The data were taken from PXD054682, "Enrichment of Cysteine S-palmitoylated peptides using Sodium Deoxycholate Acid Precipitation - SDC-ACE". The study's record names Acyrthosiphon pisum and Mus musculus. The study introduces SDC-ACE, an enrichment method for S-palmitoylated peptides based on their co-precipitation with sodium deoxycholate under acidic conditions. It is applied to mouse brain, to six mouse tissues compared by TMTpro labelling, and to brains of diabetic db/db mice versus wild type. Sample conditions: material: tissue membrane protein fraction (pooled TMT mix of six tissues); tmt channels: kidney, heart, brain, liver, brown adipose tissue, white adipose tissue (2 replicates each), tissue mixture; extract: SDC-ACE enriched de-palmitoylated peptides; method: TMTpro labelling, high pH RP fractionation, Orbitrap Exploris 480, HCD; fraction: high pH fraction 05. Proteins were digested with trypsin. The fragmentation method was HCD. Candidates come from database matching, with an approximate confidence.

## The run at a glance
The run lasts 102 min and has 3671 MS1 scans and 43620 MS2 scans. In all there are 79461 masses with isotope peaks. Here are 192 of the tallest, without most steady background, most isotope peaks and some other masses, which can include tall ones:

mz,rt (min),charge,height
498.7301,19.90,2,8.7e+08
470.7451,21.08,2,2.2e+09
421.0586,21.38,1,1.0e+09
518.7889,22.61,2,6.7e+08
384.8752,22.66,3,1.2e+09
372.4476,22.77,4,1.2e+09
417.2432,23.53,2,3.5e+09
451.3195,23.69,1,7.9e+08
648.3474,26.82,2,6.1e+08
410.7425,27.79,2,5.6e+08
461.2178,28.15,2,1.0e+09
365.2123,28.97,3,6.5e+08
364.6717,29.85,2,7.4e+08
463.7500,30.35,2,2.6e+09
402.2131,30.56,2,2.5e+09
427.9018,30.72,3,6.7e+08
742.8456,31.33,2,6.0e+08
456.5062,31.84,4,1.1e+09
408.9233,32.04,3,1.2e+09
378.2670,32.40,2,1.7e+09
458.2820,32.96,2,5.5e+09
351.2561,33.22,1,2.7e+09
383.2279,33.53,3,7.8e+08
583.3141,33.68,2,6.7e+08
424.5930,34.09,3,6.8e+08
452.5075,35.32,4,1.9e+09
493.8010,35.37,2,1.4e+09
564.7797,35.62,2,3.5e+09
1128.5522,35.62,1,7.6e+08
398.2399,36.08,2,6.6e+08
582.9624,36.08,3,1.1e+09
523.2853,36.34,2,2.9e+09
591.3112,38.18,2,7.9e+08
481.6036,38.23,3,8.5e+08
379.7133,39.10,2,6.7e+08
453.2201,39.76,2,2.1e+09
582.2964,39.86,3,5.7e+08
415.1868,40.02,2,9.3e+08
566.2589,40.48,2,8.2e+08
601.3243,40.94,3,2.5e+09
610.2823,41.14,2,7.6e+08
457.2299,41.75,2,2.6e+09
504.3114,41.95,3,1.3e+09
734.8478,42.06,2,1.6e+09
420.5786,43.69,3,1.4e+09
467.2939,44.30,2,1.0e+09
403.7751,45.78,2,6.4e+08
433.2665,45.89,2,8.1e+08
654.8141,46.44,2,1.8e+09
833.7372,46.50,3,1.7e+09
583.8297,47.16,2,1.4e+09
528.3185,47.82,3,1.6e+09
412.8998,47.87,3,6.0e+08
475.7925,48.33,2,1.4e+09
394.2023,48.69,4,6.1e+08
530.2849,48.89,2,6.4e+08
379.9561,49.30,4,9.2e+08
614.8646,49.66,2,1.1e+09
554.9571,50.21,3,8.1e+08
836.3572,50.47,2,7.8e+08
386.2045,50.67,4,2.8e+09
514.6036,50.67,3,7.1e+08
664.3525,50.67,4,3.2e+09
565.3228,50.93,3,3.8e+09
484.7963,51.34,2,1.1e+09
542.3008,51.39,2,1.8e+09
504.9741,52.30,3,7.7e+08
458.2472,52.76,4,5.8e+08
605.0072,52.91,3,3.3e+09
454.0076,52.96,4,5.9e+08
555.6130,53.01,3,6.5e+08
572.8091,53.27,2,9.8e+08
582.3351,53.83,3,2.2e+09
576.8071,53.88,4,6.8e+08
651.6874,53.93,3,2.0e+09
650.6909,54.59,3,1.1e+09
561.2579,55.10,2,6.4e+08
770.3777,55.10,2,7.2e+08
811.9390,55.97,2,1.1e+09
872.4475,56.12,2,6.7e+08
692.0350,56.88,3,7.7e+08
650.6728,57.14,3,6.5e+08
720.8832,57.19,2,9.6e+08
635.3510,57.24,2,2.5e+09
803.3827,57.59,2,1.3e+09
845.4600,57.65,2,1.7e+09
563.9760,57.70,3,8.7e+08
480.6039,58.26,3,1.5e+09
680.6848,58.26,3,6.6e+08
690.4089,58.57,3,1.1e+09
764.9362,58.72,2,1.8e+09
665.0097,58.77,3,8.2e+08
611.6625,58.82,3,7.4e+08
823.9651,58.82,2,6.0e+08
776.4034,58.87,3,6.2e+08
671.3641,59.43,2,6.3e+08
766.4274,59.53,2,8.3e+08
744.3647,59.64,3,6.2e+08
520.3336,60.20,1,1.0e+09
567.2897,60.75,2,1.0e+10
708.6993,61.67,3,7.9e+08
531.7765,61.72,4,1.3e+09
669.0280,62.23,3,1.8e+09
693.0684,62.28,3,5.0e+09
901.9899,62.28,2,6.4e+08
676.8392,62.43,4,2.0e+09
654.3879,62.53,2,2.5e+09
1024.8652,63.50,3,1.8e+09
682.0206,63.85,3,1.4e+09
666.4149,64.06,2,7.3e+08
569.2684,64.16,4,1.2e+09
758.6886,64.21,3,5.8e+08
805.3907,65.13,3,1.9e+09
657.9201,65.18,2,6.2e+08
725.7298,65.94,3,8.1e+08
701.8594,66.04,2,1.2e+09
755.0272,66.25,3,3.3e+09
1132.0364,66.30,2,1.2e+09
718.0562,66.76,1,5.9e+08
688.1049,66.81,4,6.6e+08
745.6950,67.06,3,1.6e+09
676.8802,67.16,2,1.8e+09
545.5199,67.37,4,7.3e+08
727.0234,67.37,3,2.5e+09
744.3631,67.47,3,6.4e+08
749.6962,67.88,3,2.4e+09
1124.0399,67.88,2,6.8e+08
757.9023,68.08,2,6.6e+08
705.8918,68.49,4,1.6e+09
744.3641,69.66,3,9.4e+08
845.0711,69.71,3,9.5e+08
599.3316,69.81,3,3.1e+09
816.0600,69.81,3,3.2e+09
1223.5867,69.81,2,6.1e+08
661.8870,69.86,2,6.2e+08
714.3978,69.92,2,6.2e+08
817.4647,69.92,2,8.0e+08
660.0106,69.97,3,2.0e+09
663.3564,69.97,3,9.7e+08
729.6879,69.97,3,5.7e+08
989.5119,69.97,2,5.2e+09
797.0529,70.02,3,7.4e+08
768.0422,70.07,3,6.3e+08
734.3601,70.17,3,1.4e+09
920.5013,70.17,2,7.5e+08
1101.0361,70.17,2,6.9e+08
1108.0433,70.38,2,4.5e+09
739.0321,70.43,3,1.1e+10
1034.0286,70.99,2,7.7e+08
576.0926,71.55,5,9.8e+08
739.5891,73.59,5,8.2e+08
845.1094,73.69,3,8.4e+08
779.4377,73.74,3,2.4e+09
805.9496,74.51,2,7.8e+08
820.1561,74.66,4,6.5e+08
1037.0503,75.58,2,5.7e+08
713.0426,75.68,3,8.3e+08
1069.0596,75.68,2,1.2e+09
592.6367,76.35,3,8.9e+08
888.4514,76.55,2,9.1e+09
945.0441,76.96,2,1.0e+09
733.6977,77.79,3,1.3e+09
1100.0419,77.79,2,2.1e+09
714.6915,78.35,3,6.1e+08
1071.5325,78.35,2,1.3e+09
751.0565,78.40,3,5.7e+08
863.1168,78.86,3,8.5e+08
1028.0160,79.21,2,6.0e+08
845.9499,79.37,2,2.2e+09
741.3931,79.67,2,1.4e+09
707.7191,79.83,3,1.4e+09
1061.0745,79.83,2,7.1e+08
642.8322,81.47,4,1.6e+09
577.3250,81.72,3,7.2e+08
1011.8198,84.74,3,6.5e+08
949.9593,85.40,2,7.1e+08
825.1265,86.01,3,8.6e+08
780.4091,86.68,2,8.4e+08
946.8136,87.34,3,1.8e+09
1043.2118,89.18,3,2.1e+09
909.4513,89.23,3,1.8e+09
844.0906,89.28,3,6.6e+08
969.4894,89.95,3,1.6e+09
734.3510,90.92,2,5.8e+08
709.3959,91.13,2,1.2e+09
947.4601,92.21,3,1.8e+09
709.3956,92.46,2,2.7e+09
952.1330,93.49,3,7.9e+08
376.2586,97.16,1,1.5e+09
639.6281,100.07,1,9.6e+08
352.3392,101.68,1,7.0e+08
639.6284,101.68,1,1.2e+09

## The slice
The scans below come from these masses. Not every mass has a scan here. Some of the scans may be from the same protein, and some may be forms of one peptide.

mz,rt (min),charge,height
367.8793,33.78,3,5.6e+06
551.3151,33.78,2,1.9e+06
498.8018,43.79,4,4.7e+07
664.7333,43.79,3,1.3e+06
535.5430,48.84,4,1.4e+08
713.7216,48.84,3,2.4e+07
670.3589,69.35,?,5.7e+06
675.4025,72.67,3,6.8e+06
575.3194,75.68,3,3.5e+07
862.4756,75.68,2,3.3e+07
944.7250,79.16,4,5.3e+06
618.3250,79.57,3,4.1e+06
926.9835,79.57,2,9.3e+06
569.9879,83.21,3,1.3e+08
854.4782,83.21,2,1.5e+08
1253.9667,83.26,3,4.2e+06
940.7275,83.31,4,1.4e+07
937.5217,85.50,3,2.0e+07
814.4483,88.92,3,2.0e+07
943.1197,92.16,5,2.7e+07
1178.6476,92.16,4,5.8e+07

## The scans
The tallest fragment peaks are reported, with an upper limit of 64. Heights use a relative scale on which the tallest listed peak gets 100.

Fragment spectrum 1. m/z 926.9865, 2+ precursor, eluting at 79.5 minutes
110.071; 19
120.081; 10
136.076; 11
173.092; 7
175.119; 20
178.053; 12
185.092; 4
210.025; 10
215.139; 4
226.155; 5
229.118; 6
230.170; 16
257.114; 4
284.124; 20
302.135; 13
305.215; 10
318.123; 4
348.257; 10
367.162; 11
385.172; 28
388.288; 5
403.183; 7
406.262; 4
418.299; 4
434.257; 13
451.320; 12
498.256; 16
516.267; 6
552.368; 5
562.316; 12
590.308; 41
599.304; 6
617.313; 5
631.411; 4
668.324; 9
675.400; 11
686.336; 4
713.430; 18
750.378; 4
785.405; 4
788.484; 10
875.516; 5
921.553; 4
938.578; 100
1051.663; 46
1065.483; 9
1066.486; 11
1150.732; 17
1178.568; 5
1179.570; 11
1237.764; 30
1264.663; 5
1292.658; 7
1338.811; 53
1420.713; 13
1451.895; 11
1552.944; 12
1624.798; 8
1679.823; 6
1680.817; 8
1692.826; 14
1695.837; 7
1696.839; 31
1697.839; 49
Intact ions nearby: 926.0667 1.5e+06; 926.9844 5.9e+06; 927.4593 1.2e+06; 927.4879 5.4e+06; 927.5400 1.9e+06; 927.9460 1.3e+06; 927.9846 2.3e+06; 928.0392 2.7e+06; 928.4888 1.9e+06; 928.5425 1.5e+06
Assigned peaks:
y1	175.119
cleaved tag	305.215
y2-NH3	318.123
a1	406.262
b1	434.257
b2	562.316
y5	590.308
b3	675.400
b4	788.484
b5	875.516
y9	1065.483
y9 iso1	1066.486
y10	1178.568
Assignment: (+304.21)-EQLLSIC(+57.02)DAALC(+57.02)R
Estimated probability: 99%
Source protein: Single-strand selective monofunctional uracil DNA glycosylase (Smug1, Q6P5C5)

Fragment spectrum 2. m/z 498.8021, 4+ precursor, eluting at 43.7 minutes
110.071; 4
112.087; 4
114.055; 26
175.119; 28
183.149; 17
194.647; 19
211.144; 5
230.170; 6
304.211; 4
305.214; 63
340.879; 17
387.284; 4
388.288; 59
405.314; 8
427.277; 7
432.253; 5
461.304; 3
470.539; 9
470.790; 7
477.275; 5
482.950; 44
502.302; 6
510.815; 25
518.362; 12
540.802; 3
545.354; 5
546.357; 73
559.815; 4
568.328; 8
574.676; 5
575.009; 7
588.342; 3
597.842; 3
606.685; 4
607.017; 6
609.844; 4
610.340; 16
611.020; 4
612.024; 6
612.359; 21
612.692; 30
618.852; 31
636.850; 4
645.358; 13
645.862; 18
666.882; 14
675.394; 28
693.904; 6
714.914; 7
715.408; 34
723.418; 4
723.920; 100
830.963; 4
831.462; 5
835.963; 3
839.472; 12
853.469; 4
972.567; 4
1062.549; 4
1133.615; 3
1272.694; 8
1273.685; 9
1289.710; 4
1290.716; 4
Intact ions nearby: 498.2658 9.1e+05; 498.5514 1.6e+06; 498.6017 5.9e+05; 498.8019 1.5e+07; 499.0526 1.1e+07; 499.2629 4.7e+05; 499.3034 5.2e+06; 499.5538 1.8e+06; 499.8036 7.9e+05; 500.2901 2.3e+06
Assigned peaks:
imm. R-NH3	112.087
b1	114.055
y1	175.119
internal-PL-CO	183.149
internal-PL	211.144
cleaved tag	305.214
y5(3+)	340.879
y10(4+)	470.539
y10(4+) iso1	470.790
y9(3+)	482.950
y5-NH3(2+)	502.302
y5(2+)	510.815
a2	518.362
b2	546.357
y6-NH3(2+)	559.815
y6(2+)	568.328
y7-H2O(2+)	609.844
y7-NH3(2+)	610.340
y7(2+)	618.852
y8-NH3(2+)	666.882
y8(2+)	675.394
y9-H2O(2+)	714.914
y9-NH3(2+)	715.408
y9(2+)	723.920
b6	972.567
Assignment: (+42.01)-AK(+304.21)PLTDQEK(+304.21)RR
Estimated probability: 99%
Source protein: Glycogen phosphorylase, liver form (Pygl, Q9ET01)

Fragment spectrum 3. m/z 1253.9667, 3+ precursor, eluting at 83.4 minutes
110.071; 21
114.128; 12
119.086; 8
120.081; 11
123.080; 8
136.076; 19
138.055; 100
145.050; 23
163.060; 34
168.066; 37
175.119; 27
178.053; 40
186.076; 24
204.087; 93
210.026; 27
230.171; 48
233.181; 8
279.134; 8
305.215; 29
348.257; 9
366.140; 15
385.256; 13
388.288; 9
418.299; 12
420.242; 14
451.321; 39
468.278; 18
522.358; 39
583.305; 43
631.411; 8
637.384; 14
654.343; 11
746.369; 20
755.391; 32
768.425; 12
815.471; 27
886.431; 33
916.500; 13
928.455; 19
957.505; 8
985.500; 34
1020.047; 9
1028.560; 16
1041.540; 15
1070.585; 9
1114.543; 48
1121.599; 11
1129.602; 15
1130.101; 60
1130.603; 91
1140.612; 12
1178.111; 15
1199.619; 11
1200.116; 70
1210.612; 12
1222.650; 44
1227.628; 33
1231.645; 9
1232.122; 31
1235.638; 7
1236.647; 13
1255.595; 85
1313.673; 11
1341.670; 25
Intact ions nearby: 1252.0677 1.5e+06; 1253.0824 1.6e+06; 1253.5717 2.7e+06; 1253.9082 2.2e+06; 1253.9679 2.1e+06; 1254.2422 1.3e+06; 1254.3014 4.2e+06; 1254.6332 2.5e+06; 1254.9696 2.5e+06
Assigned peaks:
imm. Y	136.076
cleaved tag	305.215
y1	451.321
b1	468.278
y2	522.358
b2	583.305
y3	637.384
b3	654.343
b4	755.391
y4	768.425
y9(2+)	815.471
b5	886.431
y11(2+)	916.500
y5	928.455
a6	957.505
b6	985.500
y6	1041.540
b7	1114.543
y7	1140.612
b8	1227.628
a9	1313.673
b9	1341.670
Assignment: (+304.21)-YDATMVEINPM(+15.99)VEDSDGK(+304.21)VLC(+57.02)MDAK(+304.21)
Estimated probability: 99%
Source protein: Succinate--CoA ligase [ADP-forming] subunit beta, mitochondrial (Sucla2, Q9Z2I9)

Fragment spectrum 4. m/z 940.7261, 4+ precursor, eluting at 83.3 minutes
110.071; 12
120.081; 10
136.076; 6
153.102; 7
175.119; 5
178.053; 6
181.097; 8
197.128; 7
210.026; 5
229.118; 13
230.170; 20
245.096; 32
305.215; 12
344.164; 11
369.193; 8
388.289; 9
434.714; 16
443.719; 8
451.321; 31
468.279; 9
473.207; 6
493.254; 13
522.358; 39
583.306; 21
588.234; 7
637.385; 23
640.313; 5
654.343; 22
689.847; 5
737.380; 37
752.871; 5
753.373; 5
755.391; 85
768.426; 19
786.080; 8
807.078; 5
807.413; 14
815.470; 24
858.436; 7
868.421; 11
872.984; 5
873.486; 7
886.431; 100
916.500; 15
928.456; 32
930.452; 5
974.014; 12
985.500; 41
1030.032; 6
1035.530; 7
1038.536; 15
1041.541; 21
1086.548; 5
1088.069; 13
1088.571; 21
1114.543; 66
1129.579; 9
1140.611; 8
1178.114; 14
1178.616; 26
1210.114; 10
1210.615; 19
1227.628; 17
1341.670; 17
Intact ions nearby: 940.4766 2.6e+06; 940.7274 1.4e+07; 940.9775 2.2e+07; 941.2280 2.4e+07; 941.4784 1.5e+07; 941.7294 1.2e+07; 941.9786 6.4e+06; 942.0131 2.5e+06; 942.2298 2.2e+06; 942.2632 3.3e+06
The same neutral mass as scan 3, in a different charge state and at about the same time. Shared peaks include that scan's y2, y3, y4, y5, y6, y7, y9(2+) and y11(2+).
Assigned peaks:
imm. Y	136.076
internal-VE	229.118
internal-PM(+15.99)	245.096
cleaved tag	305.215
internal-PM(+15.99)V	344.164
y1	451.321
b1	468.279
internal-PM(+15.99)VE	473.207
y2	522.358
b2	583.306
internal-PM(+15.99)VED	588.234
y3	637.385
b3	654.343
b4-H2O	737.380
b4	755.391
y4	768.426
y16(3+)	807.078
y16(3+) iso1	807.413
y9(2+)	815.470
a5	858.436
b5-H2O	868.421
y10(2+)	872.984
y10(2+) iso1	873.486
b5	886.431
y11(2+)	916.500
y5	928.456
y12(2+)	974.014
b6	985.500
y13(2+)	1038.536
y6	1041.541
a7	1086.548
y14(2+)	1088.069
y14(2+) iso1	1088.571
b7	1114.543
y7	1140.611
y16-CH4SO(2+)	1178.114
y16-CH4SO(2+) iso1	1178.616
y16(2+)	1210.114
y16(2+) iso1	1210.615
b8	1227.628
b9	1341.670
Assignment: (+304.21)-YDATMVEINPM(+15.99)VEDSDGK(+304.21)VLC(+57.02)MDAK(+304.21)
Estimated probability: 99%
Source protein: Succinate--CoA ligase [ADP-forming] subunit beta, mitochondrial (Sucla2, Q9Z2I9)

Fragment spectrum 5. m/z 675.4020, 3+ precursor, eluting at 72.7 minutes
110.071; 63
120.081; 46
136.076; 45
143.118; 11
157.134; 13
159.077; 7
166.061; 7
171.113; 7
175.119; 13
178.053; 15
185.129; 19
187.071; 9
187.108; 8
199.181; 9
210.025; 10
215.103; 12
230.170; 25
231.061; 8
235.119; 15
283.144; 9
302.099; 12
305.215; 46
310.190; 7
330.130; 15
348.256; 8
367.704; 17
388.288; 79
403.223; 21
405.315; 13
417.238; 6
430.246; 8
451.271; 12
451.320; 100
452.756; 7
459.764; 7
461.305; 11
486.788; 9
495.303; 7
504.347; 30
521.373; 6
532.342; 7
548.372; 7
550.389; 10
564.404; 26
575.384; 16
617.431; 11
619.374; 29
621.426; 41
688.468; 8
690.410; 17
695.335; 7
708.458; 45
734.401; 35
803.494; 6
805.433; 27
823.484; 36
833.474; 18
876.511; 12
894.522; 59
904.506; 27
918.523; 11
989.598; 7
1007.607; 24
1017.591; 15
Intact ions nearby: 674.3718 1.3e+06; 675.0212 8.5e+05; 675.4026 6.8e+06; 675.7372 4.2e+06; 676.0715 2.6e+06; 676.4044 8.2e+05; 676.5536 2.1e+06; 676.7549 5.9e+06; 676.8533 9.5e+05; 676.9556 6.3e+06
Assigned peaks:
a2	187.108
b2	215.103
internal-DDA	302.099
cleaved tag	305.215
b3	330.130
b5(2+)	417.238
y1	451.320
b6(2+)	452.756
y7-H2O(2+)	495.303
y2	564.404
internal-AK(+304.21)A	575.384
internal-K(+304.21)AL	617.431
internal-DAK(+304.21)	619.374
y3	621.426
internal-AK(+304.21)AL	688.468
internal-DAK(+304.21)A	690.410
y4	708.458
internal-DDAK(+304.21)	734.401
y5	823.484
b5	833.474
y6-H2O	876.511
y6	894.522
b6	904.506
y7-H2O	989.598
y7	1007.607
b7	1017.591
Assignment: VDDAK(+304.21)ALIADSGLK(+304.21)
Estimated probability: 99%
Source protein: Succinate--CoA ligase [ADP-forming] subunit beta, mitochondrial (Sucla2, Q9Z2I9)

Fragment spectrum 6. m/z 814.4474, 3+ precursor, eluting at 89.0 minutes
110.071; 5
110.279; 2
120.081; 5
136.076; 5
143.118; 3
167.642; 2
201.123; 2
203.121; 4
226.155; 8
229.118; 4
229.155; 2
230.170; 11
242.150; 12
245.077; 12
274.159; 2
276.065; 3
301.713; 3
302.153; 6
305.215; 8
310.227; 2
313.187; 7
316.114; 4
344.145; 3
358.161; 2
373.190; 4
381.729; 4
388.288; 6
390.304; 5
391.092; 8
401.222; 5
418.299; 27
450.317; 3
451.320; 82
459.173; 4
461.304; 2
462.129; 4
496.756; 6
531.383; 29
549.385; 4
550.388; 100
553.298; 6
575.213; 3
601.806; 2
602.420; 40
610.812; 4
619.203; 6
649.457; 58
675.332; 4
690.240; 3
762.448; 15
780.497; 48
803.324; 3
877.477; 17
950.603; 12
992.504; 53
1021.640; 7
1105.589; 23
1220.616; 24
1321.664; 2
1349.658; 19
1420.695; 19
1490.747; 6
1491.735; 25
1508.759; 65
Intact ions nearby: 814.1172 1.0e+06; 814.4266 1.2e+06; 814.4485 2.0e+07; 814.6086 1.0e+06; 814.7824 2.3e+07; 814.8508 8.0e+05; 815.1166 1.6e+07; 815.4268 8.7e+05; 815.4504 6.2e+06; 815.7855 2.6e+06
Assigned peaks:
imm. K(ac)	143.118
internal-DL-CO	201.123
internal-DL	229.118
internal-AK(+42.01)	242.150
internal-DE	245.077
internal-K(+42.01)M-CO	274.159
internal-C(+57.02)D	276.065
internal-K(+42.01)M	302.153
cleaved tag	305.215
internal-AAK(+42.01)	313.187
internal-DEA	316.114
internal-DDL	344.145
internal-LDE	358.161
internal-AK(+42.01)M	373.190
a1	390.304
internal-C(+57.02)DD	391.092
internal-K(+42.01)MV	401.222
b1	418.299
y1	451.320
internal-DDLD	459.173
internal-AC(+57.02)DD	462.129
b2	531.383
y2	550.388
b3	602.420
y3	649.457
b4	762.448
y4	780.497
b5	877.477
y5	950.603
b6	992.504
y6	1021.640
b7	1105.589
b8	1220.616
a9	1321.664
b9	1349.658
b10	1420.695
b11	1491.735
Assignment: (+304.21)-ILAC(+57.02)DDLDEAAK(+42.01)MVVK(+304.21)
Estimated probability: 90%
Source protein: Succinate--CoA ligase [ADP-forming] subunit beta, mitochondrial (Sucla2, Q9Z2I9)

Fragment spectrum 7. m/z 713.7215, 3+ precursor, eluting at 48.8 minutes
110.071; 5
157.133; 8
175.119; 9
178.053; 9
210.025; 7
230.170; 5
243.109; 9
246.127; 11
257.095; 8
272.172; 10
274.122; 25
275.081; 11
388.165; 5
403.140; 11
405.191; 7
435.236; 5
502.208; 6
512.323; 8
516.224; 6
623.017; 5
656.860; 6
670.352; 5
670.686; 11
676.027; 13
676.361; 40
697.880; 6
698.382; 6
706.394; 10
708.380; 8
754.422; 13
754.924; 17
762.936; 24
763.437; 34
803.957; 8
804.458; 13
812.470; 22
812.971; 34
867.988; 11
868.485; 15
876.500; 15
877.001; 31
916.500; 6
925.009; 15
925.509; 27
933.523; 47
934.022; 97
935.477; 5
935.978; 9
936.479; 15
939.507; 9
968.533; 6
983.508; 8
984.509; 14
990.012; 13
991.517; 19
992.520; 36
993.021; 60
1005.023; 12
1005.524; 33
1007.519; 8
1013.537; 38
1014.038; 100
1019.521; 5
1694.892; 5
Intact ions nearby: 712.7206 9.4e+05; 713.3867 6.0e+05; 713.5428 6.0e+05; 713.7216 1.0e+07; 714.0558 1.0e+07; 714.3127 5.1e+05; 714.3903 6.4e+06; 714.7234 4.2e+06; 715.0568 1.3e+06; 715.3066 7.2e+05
Assigned peaks:
y1	175.119
a2	246.127
y2	272.172
b2	274.122
b3	388.165
internal-C(+57.02)NQ	403.140
y3	435.236
internal-C(+57.02)NQV	502.208
y5(2+)	512.323
b4	516.224
y7(2+)	656.860
y13(3+)	676.027
y8-NH3(2+)	697.880
y8-NH3(2+) iso1	698.382
y8(2+)	706.394
y9-NH3(2+)	754.422
y9-NH3(2+) iso1	754.924
y9(2+)	762.936
y9(2+) iso1	763.437
y10-NH3(2+)	803.957
y10-NH3(2+) iso1	804.458
y10(2+)	812.470
y10(2+) iso1	812.971
y11-NH3(2+)	867.988
y11-NH3(2+) iso1	868.485
y11(2+)	876.500
y11(2+) iso1	877.001
y12-NH3(2+)	925.009
y12-NH3(2+) iso1	925.509
y12(2+)	933.523
y12(2+) iso1	934.022
y13-NH3(2+)	1005.023
y13(2+)	1013.537
Assignment: IC(+57.02)NQVLVC(+57.02)ERK(+304.21)YPR
Estimated probability: 99%
Source protein: Succinate--CoA ligase [ADP-forming] subunit beta, mitochondrial (Sucla2, Q9Z2I9)

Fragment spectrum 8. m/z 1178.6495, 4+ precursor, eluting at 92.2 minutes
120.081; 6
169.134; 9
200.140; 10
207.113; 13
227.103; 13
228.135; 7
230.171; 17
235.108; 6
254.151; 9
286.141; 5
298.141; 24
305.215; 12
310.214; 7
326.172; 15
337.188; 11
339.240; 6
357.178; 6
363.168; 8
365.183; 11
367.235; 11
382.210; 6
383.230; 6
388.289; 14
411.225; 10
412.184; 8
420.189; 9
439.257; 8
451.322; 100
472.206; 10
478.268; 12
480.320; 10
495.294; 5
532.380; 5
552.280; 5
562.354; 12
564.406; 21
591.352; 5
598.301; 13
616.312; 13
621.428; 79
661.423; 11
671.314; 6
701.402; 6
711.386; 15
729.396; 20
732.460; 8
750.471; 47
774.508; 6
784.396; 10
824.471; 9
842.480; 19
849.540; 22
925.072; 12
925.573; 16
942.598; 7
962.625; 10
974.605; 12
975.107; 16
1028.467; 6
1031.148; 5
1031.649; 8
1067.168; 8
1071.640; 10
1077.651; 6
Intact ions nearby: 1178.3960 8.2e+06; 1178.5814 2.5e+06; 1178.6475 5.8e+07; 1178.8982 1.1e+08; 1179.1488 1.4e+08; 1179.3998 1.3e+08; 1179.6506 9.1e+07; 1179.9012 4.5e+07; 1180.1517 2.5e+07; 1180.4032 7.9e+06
Assigned peaks:
imm. F	120.081
internal-NI-CO	200.140
a2	207.113
internal-PE	227.103
internal-NI	228.135
b2	235.108
internal-GPV	254.151
internal-DVA	286.141
internal-PEA	298.141
cleaved tag	305.215
internal-PVL	310.214
internal-PID	326.172
internal-NIE	357.178
b3	363.168
internal-GPVL	367.235
internal-QGPV	382.210
internal-PEAI	411.225
internal-AENP	412.184
b4	420.189
internal-PIDI	439.257
y1	451.322
internal-NIED	472.206
internal-PVLIG	480.320
internal-VK(+304.21)	532.380
internal-K(+304.21)E	562.354
y2	564.406
b6-H2O	598.301
b6	616.312
y3	621.428
internal-VK(+304.21)E	661.423
a7	701.402
b7-H2O	711.386
b7	729.396
y4-H2O	732.460
y4	750.471
internal-IVK(+304.21)E	774.508
b8-H2O	824.471
b8	842.480
y5	849.540
y11(2+)	925.072
y11(2+) iso1	925.573
internal-PEAIVK(+304.21)	942.598
y6	962.625
y12(2+)	974.605
y12(2+) iso1	975.107
y13(2+)	1031.148
y13(2+) iso1	1031.649
y7	1077.651
Assignment: SFQGPVLIGSAQGGVNIEDVAAENPEAIVK(+304.21)EPIDIVEGIK(+304.21)
Estimated probability: 90%
Source protein: Succinate--CoA ligase [ADP-forming] subunit beta, mitochondrial (Sucla2, Q9Z2I9)

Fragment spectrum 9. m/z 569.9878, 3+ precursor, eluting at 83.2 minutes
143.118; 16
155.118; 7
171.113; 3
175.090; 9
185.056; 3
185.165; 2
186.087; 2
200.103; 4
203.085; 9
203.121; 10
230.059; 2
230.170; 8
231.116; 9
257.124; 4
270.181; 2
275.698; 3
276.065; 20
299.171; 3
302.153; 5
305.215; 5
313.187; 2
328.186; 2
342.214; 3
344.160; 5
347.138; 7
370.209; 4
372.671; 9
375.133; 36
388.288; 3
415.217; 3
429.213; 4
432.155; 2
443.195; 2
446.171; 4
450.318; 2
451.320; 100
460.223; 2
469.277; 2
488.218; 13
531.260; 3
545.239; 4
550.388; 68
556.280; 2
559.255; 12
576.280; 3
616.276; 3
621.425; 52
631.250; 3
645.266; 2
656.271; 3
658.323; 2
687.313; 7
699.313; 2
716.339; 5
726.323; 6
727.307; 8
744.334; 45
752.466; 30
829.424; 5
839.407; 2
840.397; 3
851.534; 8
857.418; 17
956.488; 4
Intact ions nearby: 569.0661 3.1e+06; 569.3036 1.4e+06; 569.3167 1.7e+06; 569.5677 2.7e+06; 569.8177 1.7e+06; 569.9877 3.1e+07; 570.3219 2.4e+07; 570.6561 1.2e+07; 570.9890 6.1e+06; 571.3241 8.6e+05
Assigned peaks:
internal-GI-CO	143.118
internal-GI	171.113
internal-MA-CO	175.090
internal-QG	186.087
internal-AQ	200.103
internal-MA	203.085
internal-VM-CO	203.121
internal-VM	231.116
internal-AQG	257.124
internal-GIV	270.181
y2(2+)	275.698
b2	276.065
internal-QGI	299.171
internal-VMA	302.153
cleaved tag	305.215
internal-IAQ	313.187
internal-DVI	328.186
a3	347.138
internal-IAQG	370.209
b3	375.133
y1	451.320
a4	460.223
b4	488.218
a5	531.260
y2	550.388
b5	559.255
y3	621.425
b6	687.313
a7	716.339
b7-H2O	726.323
b7-NH3	727.307
b7	744.334
y4	752.466
a8	829.424
b8-H2O	839.407
b8-NH3	840.397
y5	851.534
b8	857.418
b9	956.488
Assignment: C(+57.02)DVIAQGIVMAVK(+304.21)
Estimated probability: 99%
Source protein: Succinate--CoA ligase [ADP-forming] subunit beta, mitochondrial (Sucla2, Q9Z2I9)

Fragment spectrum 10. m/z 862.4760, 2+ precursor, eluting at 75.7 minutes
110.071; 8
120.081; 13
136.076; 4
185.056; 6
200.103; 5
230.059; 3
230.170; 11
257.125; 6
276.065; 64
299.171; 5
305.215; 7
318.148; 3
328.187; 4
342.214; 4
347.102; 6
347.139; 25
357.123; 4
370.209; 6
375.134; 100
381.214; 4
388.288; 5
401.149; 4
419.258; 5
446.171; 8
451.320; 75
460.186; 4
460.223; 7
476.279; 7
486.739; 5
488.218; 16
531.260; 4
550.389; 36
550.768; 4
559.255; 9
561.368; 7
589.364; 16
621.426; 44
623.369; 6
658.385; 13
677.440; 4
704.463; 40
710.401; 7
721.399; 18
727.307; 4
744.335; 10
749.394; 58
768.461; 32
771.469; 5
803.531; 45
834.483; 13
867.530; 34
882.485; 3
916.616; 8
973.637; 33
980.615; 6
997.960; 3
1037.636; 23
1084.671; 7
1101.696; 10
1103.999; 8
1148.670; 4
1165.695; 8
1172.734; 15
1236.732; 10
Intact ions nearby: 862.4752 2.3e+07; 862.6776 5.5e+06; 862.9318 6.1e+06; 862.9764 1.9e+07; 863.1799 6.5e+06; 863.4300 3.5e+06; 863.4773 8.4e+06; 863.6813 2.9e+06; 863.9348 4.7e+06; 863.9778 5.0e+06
Relative to scan 9, this peptide measures about 16.00 Da heavier. Shared peaks include that scan's b2, b3, b4, b5, b7, y1, y2 and y3. Shifted by that mass: that scan's y4 to 768.461, y5 to 867.530.
Assigned peaks:
internal-AQ	200.103
internal-AQG	257.125
b2	276.065
internal-QGI	299.171
cleaved tag	305.215
internal-VM(+15.99)A	318.148
internal-DVI	328.187
a3	347.139
b3-H2O	357.123
internal-IAQG	370.209
b3	375.134
y1	451.320
a4	460.223
b4	488.218
a5	531.260
y2	550.389
b5	559.255
y3	621.426
y4-CH4SO	704.463
b7-NH3	727.307
b7	744.335
y4	768.461
y5-CH4SO	803.531
y5	867.530
y6-CH4SO	916.616
y7-CH4SO	973.637
y6	980.615
y7	1037.636
y8-CH4SO	1101.696
y8-NH3	1148.670
y8	1165.695
y9-CH4SO	1172.734
y9	1236.732
Assignment: C(+57.02)DVIAQGIVM(+15.99)AVK(+304.21)
Estimated probability: 99%
Source protein: Succinate--CoA ligase [ADP-forming] subunit beta, mitochondrial (Sucla2, Q9Z2I9)

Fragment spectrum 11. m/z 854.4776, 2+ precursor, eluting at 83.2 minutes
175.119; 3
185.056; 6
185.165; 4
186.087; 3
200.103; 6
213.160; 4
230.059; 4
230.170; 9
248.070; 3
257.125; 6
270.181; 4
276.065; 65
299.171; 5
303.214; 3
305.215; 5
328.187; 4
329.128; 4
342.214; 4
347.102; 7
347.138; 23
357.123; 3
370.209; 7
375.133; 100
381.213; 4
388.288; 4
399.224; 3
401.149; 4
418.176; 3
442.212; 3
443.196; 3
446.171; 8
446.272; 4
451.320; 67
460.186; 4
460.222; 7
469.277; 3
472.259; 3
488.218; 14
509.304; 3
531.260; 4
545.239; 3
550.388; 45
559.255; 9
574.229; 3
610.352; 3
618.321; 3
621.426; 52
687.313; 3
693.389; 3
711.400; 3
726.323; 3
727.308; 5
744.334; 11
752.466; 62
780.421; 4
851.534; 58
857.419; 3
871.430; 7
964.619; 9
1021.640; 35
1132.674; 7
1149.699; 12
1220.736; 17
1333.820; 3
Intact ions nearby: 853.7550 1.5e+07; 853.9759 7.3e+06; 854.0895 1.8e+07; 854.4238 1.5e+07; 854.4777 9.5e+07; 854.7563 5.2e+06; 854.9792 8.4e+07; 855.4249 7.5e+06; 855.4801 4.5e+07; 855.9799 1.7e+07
Same neutral mass as scan 9, in a different charge state and at about the same time. Shared peaks include scan 9's b6, b7, b8, y1, y2, y3, y4 and y5.
Assigned peaks:
internal-VI-CO	185.165
internal-QG	186.087
internal-AQ	200.103
internal-VI	213.160
a2	248.070
internal-AQG	257.125
internal-GIV	270.181
b2	276.065
internal-QGI	299.171
cleaved tag	305.215
internal-DVI	328.187
a3	347.138
b3-H2O	357.123
internal-IAQG	370.209
b3	375.133
internal-DVIA	399.224
y1	451.320
a4	460.222
b4	488.218
a5	531.260
y2	550.388
b5	559.255
y3	621.426
b6	687.313
b7-H2O	726.323
b7-NH3	727.308
b7	744.334
y4	752.466
y5	851.534
b8	857.419
y6	964.619
y7	1021.640
y8-NH3	1132.674
y8	1149.699
y9	1220.736
y10	1333.820
Assignment: C(+57.02)DVIAQGIVMAVK(+304.21)
Estimated probability: 99%
Source protein: Succinate--CoA ligase [ADP-forming] subunit beta, mitochondrial (Sucla2, Q9Z2I9)

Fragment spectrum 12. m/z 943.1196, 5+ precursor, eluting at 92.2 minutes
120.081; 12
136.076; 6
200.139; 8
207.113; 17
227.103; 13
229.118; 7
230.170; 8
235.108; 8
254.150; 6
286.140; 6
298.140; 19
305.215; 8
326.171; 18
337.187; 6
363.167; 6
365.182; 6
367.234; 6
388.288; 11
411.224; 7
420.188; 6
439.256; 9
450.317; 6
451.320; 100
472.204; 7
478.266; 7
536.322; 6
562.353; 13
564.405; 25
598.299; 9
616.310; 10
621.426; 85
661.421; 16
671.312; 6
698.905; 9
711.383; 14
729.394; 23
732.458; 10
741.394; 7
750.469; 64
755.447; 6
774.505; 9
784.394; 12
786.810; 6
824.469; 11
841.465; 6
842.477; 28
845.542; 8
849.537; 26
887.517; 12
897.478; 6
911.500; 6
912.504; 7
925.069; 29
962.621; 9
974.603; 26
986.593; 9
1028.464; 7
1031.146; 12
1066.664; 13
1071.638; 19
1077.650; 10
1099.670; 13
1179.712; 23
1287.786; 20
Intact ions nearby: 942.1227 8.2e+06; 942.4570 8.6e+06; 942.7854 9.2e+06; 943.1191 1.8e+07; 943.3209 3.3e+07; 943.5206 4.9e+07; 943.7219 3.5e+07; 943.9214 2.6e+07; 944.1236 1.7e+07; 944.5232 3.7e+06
The same neutral mass as scan 8, in a different charge state and at about the same time. Recurring here: scan 8's y3, y4, y5, y6, y7, y11(2+), y12(2+) and y13(2+).
Assigned peaks:
imm. F	120.081
a2	207.113
internal-PE	227.103
internal-ID	229.118
b2	235.108
internal-GPV	254.150
internal-DVA	286.140
internal-PEA	298.140
cleaved tag	305.215
internal-PID	326.171
b3	363.167
internal-GPVL	367.234
internal-PEAI	411.224
b4	420.188
internal-PIDI	439.256
y1	451.320
internal-NIED	472.204
internal-K(+304.21)E	562.353
y2	564.405
b6-H2O	598.299
b6	616.310
y3	621.426
internal-VK(+304.21)E	661.421
b7-H2O	711.383
b7	729.394
y4-H2O	732.458
y4	750.469
internal-IVK(+304.21)E	774.505
y16(3+)	786.810
b8-H2O	824.469
b8	842.477
y5	849.537
y11(2+)	925.069
y6	962.621
y12(2+)	974.603
y13(2+)	1031.146
y14(2+)	1066.664
y7	1077.650
y16(2+)	1179.712
y9	1287.786
Assignment: SFQGPVLIGSAQGGVNIEDVAAENPEAIVK(+304.21)EPIDIVEGIK(+304.21)
Estimated probability: 90%
Source protein: Succinate--CoA ligase [ADP-forming] subunit beta, mitochondrial (Sucla2, Q9Z2I9)

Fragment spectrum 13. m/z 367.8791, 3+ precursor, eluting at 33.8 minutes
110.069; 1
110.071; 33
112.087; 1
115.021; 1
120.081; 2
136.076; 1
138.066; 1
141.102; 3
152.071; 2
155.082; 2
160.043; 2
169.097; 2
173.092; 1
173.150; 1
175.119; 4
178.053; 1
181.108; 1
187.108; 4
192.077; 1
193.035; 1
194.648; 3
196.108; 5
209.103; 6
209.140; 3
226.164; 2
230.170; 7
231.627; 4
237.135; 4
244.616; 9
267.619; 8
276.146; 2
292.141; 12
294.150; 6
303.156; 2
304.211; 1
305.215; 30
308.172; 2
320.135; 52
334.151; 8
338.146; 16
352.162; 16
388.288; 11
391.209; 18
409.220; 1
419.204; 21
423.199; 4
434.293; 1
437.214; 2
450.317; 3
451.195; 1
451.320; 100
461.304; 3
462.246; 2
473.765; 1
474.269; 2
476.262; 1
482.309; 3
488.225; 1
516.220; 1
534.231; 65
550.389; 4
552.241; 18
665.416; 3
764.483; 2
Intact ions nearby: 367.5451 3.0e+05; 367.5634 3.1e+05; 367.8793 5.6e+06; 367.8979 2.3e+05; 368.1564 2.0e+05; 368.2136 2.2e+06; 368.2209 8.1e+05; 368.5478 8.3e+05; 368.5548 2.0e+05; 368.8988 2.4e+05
Assigned peaks:
imm. H	110.071
a2	173.092
internal-AH-CO	181.108
internal-AH	209.103
internal-HV-CO	209.140
y1(2+)	226.164
internal-HV	237.135
b5-H2O(2+)	267.619
cleaved tag	305.215
internal-AHV	308.172
b3-H2O	320.135
b3	338.146
internal-HVD	352.162
a4	409.220
b4-H2O	419.204
internal-AHVD	423.199
y1-NH3	434.293
b4	437.214
y1	451.320
b5-H2O	534.231
y2	550.389
b5	552.241
y3	665.416
y4	764.483
Assignment: EAHVDVK(+304.21)
Estimated probability: 90%
Source protein: Succinate--CoA ligase [ADP-forming] subunit beta, mitochondrial (Sucla2, Q9Z2I9) (or a close relative)

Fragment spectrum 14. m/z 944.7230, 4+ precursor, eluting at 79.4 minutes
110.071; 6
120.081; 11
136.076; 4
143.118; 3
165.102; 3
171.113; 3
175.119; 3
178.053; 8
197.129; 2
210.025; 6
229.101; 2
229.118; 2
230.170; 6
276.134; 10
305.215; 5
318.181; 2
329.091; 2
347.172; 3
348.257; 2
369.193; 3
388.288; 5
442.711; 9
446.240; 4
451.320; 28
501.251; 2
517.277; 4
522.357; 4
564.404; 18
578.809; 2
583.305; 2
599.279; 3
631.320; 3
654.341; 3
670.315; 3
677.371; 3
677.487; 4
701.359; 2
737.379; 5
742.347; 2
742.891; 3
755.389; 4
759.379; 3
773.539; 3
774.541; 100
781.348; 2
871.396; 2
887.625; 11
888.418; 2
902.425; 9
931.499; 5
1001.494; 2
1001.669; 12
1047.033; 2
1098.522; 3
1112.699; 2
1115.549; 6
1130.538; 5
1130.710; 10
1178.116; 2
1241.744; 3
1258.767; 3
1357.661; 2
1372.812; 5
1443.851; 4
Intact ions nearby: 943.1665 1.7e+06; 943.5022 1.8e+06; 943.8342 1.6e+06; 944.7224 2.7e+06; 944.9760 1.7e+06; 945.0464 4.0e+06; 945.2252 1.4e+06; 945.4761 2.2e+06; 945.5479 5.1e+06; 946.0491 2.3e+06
Compared with scan 3, this peptide measures about 15.98 Da heavier. The peaks in common include that scan's b2, b3, b4, y1 and y2. Moved by the same mass: that scan's b5 to 902.425, b6 to 1001.494, b7 to 1130.538, b9 to 1357.661.
Assigned peaks:
imm. Y	136.076
cleaved tag	305.215
y1	451.320
y2	522.357
y7(2+)	578.809
b2	583.305
b3	654.341
b4-H2O	737.379
b4	755.389
b5	902.425
b6	1001.494
b7	1130.538
b9	1357.661
Assignment: (+304.21)-YDATM(+15.99)VEINPMVEDSDGK(+304.21)VLC(+57.02)M(+15.99)DAK(+304.21)
Estimated probability: 65%
Lower-ranked matches: (+304.21)-YDATM(+15.99)VEINPM(+15.99)VEDSDGK(+304.21)VLC(+57.02)MDAK(+304.21) (25%)
Source protein: Succinate--CoA ligase [ADP-forming] subunit beta, mitochondrial (Sucla2, Q9Z2I9)

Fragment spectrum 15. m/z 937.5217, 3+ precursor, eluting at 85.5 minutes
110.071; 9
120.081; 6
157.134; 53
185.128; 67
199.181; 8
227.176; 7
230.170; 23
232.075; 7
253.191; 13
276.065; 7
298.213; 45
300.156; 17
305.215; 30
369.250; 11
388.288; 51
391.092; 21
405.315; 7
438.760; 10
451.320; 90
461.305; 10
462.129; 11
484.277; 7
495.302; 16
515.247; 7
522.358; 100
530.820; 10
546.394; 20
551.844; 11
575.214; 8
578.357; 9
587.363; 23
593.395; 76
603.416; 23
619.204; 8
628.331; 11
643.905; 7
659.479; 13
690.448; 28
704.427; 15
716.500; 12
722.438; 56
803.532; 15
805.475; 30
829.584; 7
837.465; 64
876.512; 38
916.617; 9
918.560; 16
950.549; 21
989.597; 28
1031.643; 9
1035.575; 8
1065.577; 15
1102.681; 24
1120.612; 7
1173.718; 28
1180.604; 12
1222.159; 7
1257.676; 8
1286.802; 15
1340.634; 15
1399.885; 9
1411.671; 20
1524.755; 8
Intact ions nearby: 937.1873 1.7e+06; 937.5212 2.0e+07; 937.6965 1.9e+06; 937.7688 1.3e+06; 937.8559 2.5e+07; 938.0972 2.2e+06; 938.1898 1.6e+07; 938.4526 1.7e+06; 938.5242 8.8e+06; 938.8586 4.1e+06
Assigned peaks:
a2	157.134
b2	185.128
internal-LI-CO	199.181
internal-LI	227.176
internal-AC(+57.02)	232.075
internal-C(+57.02)D	276.065
b3	298.213
internal-IAD	300.156
cleaved tag	305.215
b4	369.250
internal-C(+57.02)DD	391.092
y1	451.320
internal-AC(+57.02)DD	462.129
b5	484.277
y2	522.358
internal-LK(+304.21)	546.394
b9-H2O(2+)	578.357
b9(2+)	587.363
y3	593.395
internal-GLK(+304.21)	603.416
b7	628.331
b10(2+)	643.905
internal-LK(+304.21)I	659.479
internal-SGLK(+304.21)	690.448
y4-H2O	704.427
internal-GLK(+304.21)I	716.500
y4	722.438
y5	837.465
y6	950.549
y13(2+)	1035.575
y7	1065.577
b9	1173.718
y8	1180.604
b10	1286.802
y9	1340.634
b11	1399.885
y10	1411.671
y11	1524.755
Assignment: ALIADSGLK(+304.21)ILAC(+57.02)DDLDEAAK(+304.21)
Estimated probability: 99%
Source protein: Succinate--CoA ligase [ADP-forming] subunit beta, mitochondrial (Sucla2, Q9Z2I9)

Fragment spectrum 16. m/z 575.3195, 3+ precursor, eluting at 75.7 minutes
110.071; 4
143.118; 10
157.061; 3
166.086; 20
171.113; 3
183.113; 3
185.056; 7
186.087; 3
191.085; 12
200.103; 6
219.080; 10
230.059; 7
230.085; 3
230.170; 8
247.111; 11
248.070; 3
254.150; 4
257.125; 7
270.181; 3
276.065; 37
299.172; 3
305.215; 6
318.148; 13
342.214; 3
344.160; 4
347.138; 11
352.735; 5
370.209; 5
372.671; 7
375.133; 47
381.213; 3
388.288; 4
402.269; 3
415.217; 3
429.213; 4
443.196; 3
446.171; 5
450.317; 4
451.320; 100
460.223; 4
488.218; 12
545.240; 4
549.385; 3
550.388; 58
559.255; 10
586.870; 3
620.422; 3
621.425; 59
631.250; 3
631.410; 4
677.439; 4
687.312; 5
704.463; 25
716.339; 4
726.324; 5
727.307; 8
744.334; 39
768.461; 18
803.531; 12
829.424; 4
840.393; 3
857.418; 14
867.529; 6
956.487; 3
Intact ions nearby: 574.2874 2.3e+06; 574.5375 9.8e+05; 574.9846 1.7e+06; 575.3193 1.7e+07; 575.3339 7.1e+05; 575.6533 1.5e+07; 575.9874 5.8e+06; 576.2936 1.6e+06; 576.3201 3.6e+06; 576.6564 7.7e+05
The same neutral mass as scan 10, at another charge and at about the same time. The peaks in common include that scan's b4, b5, b7, y1, y2, y3, y4 and y5.
Assigned peaks:
internal-GI-CO	143.118
internal-GI	171.113
internal-QG	186.087
internal-M(+15.99)A-CO	191.085
internal-AQ	200.103
internal-M(+15.99)A	219.080
internal-VM(+15.99)	247.111
a2	248.070
internal-AQG	257.125
internal-GIV	270.181
b2	276.065
internal-QGI	299.172
cleaved tag	305.215
internal-VM(+15.99)A	318.148
a3	347.138
internal-IAQG	370.209
b3	375.133
y1	451.320
a4	460.223
b4	488.218
y2	550.388
b5	559.255
y3	621.425
b6	687.312
y4-CH4SO	704.463
a7	716.339
b7-H2O	726.324
b7-NH3	727.307
b7	744.334
y4	768.461
y5-CH4SO	803.531
a8	829.424
b8-NH3	840.393
b8	857.418
y5	867.529
b9	956.487
Assignment: C(+57.02)DVIAQGIVM(+15.99)AVK(+304.21)
Estimated probability: 99%
Source protein: Succinate--CoA ligase [ADP-forming] subunit beta, mitochondrial (Sucla2, Q9Z2I9)

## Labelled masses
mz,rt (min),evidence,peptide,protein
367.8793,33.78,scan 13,EAHVDVK(+304.21),Sucla2 (or a close relative)
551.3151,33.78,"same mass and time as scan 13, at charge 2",EAHVDVK(+304.21),Sucla2 (or a close relative)
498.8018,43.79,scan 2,(+42.01)-AK(+304.21)PLTDQEK(+304.21)RR,Pygl
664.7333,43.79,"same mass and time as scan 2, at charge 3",(+42.01)-AK(+304.21)PLTDQEK(+304.21)RR,Pygl
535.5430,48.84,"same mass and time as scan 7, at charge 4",IC(+57.02)NQVLVC(+57.02)ERK(+304.21)YPR,Sucla2
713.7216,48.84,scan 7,IC(+57.02)NQVLVC(+57.02)ERK(+304.21)YPR,Sucla2
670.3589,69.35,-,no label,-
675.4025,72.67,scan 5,VDDAK(+304.21)ALIADSGLK(+304.21),Sucla2
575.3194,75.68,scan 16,C(+57.02)DVIAQGIVM(+15.99)AVK(+304.21),Sucla2
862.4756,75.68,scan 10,C(+57.02)DVIAQGIVM(+15.99)AVK(+304.21),Sucla2
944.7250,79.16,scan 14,(+304.21)-YDATM(+15.99)VEINPMVEDSDGK(+304.21)VLC(+57.02)M(+15.99)DAK(+304.21) (site uncertain),Sucla2
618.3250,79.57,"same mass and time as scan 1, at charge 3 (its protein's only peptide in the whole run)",(+304.21)-EQLLSIC(+57.02)DAALC(+57.02)R,Smug1 (rests on one peptide)
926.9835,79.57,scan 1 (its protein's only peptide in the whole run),(+304.21)-EQLLSIC(+57.02)DAALC(+57.02)R,Smug1 (rests on one peptide)
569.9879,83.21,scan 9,C(+57.02)DVIAQGIVMAVK(+304.21),Sucla2
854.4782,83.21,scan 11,C(+57.02)DVIAQGIVMAVK(+304.21),Sucla2
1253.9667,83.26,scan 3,(+304.21)-YDATMVEINPM(+15.99)VEDSDGK(+304.21)VLC(+57.02)MDAK(+304.21),Sucla2
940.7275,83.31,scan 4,(+304.21)-YDATMVEINPM(+15.99)VEDSDGK(+304.21)VLC(+57.02)MDAK(+304.21),Sucla2
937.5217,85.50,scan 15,ALIADSGLK(+304.21)ILAC(+57.02)DDLDEAAK(+304.21),Sucla2
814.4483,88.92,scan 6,(+304.21)-ILAC(+57.02)DDLDEAAK(+42.01)MVVK(+304.21),Sucla2
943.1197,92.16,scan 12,SFQGPVLIGSAQGGVNIEDVAAENPEAIVK(+304.21)EPIDIVEGIK(+304.21),Sucla2
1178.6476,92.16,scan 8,SFQGPVLIGSAQGGVNIEDVAAENPEAIVK(+304.21)EPIDIVEGIK(+304.21),Sucla2

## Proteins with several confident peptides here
- Scans 3, 4, 5, 6, 7, 8, 9, 10, 11, 12, 13, 14, 15 and 16: 8 peptides of Succinate--CoA ligase [ADP-forming] subunit beta, mitochondrial (Sucla2, Q9Z2I9). These scans cover residues 151-164, 176-215, 250-274, 384-396, 413-442 and 452-458 of its 463 residues. 1 of the peptides could also come from a close relative.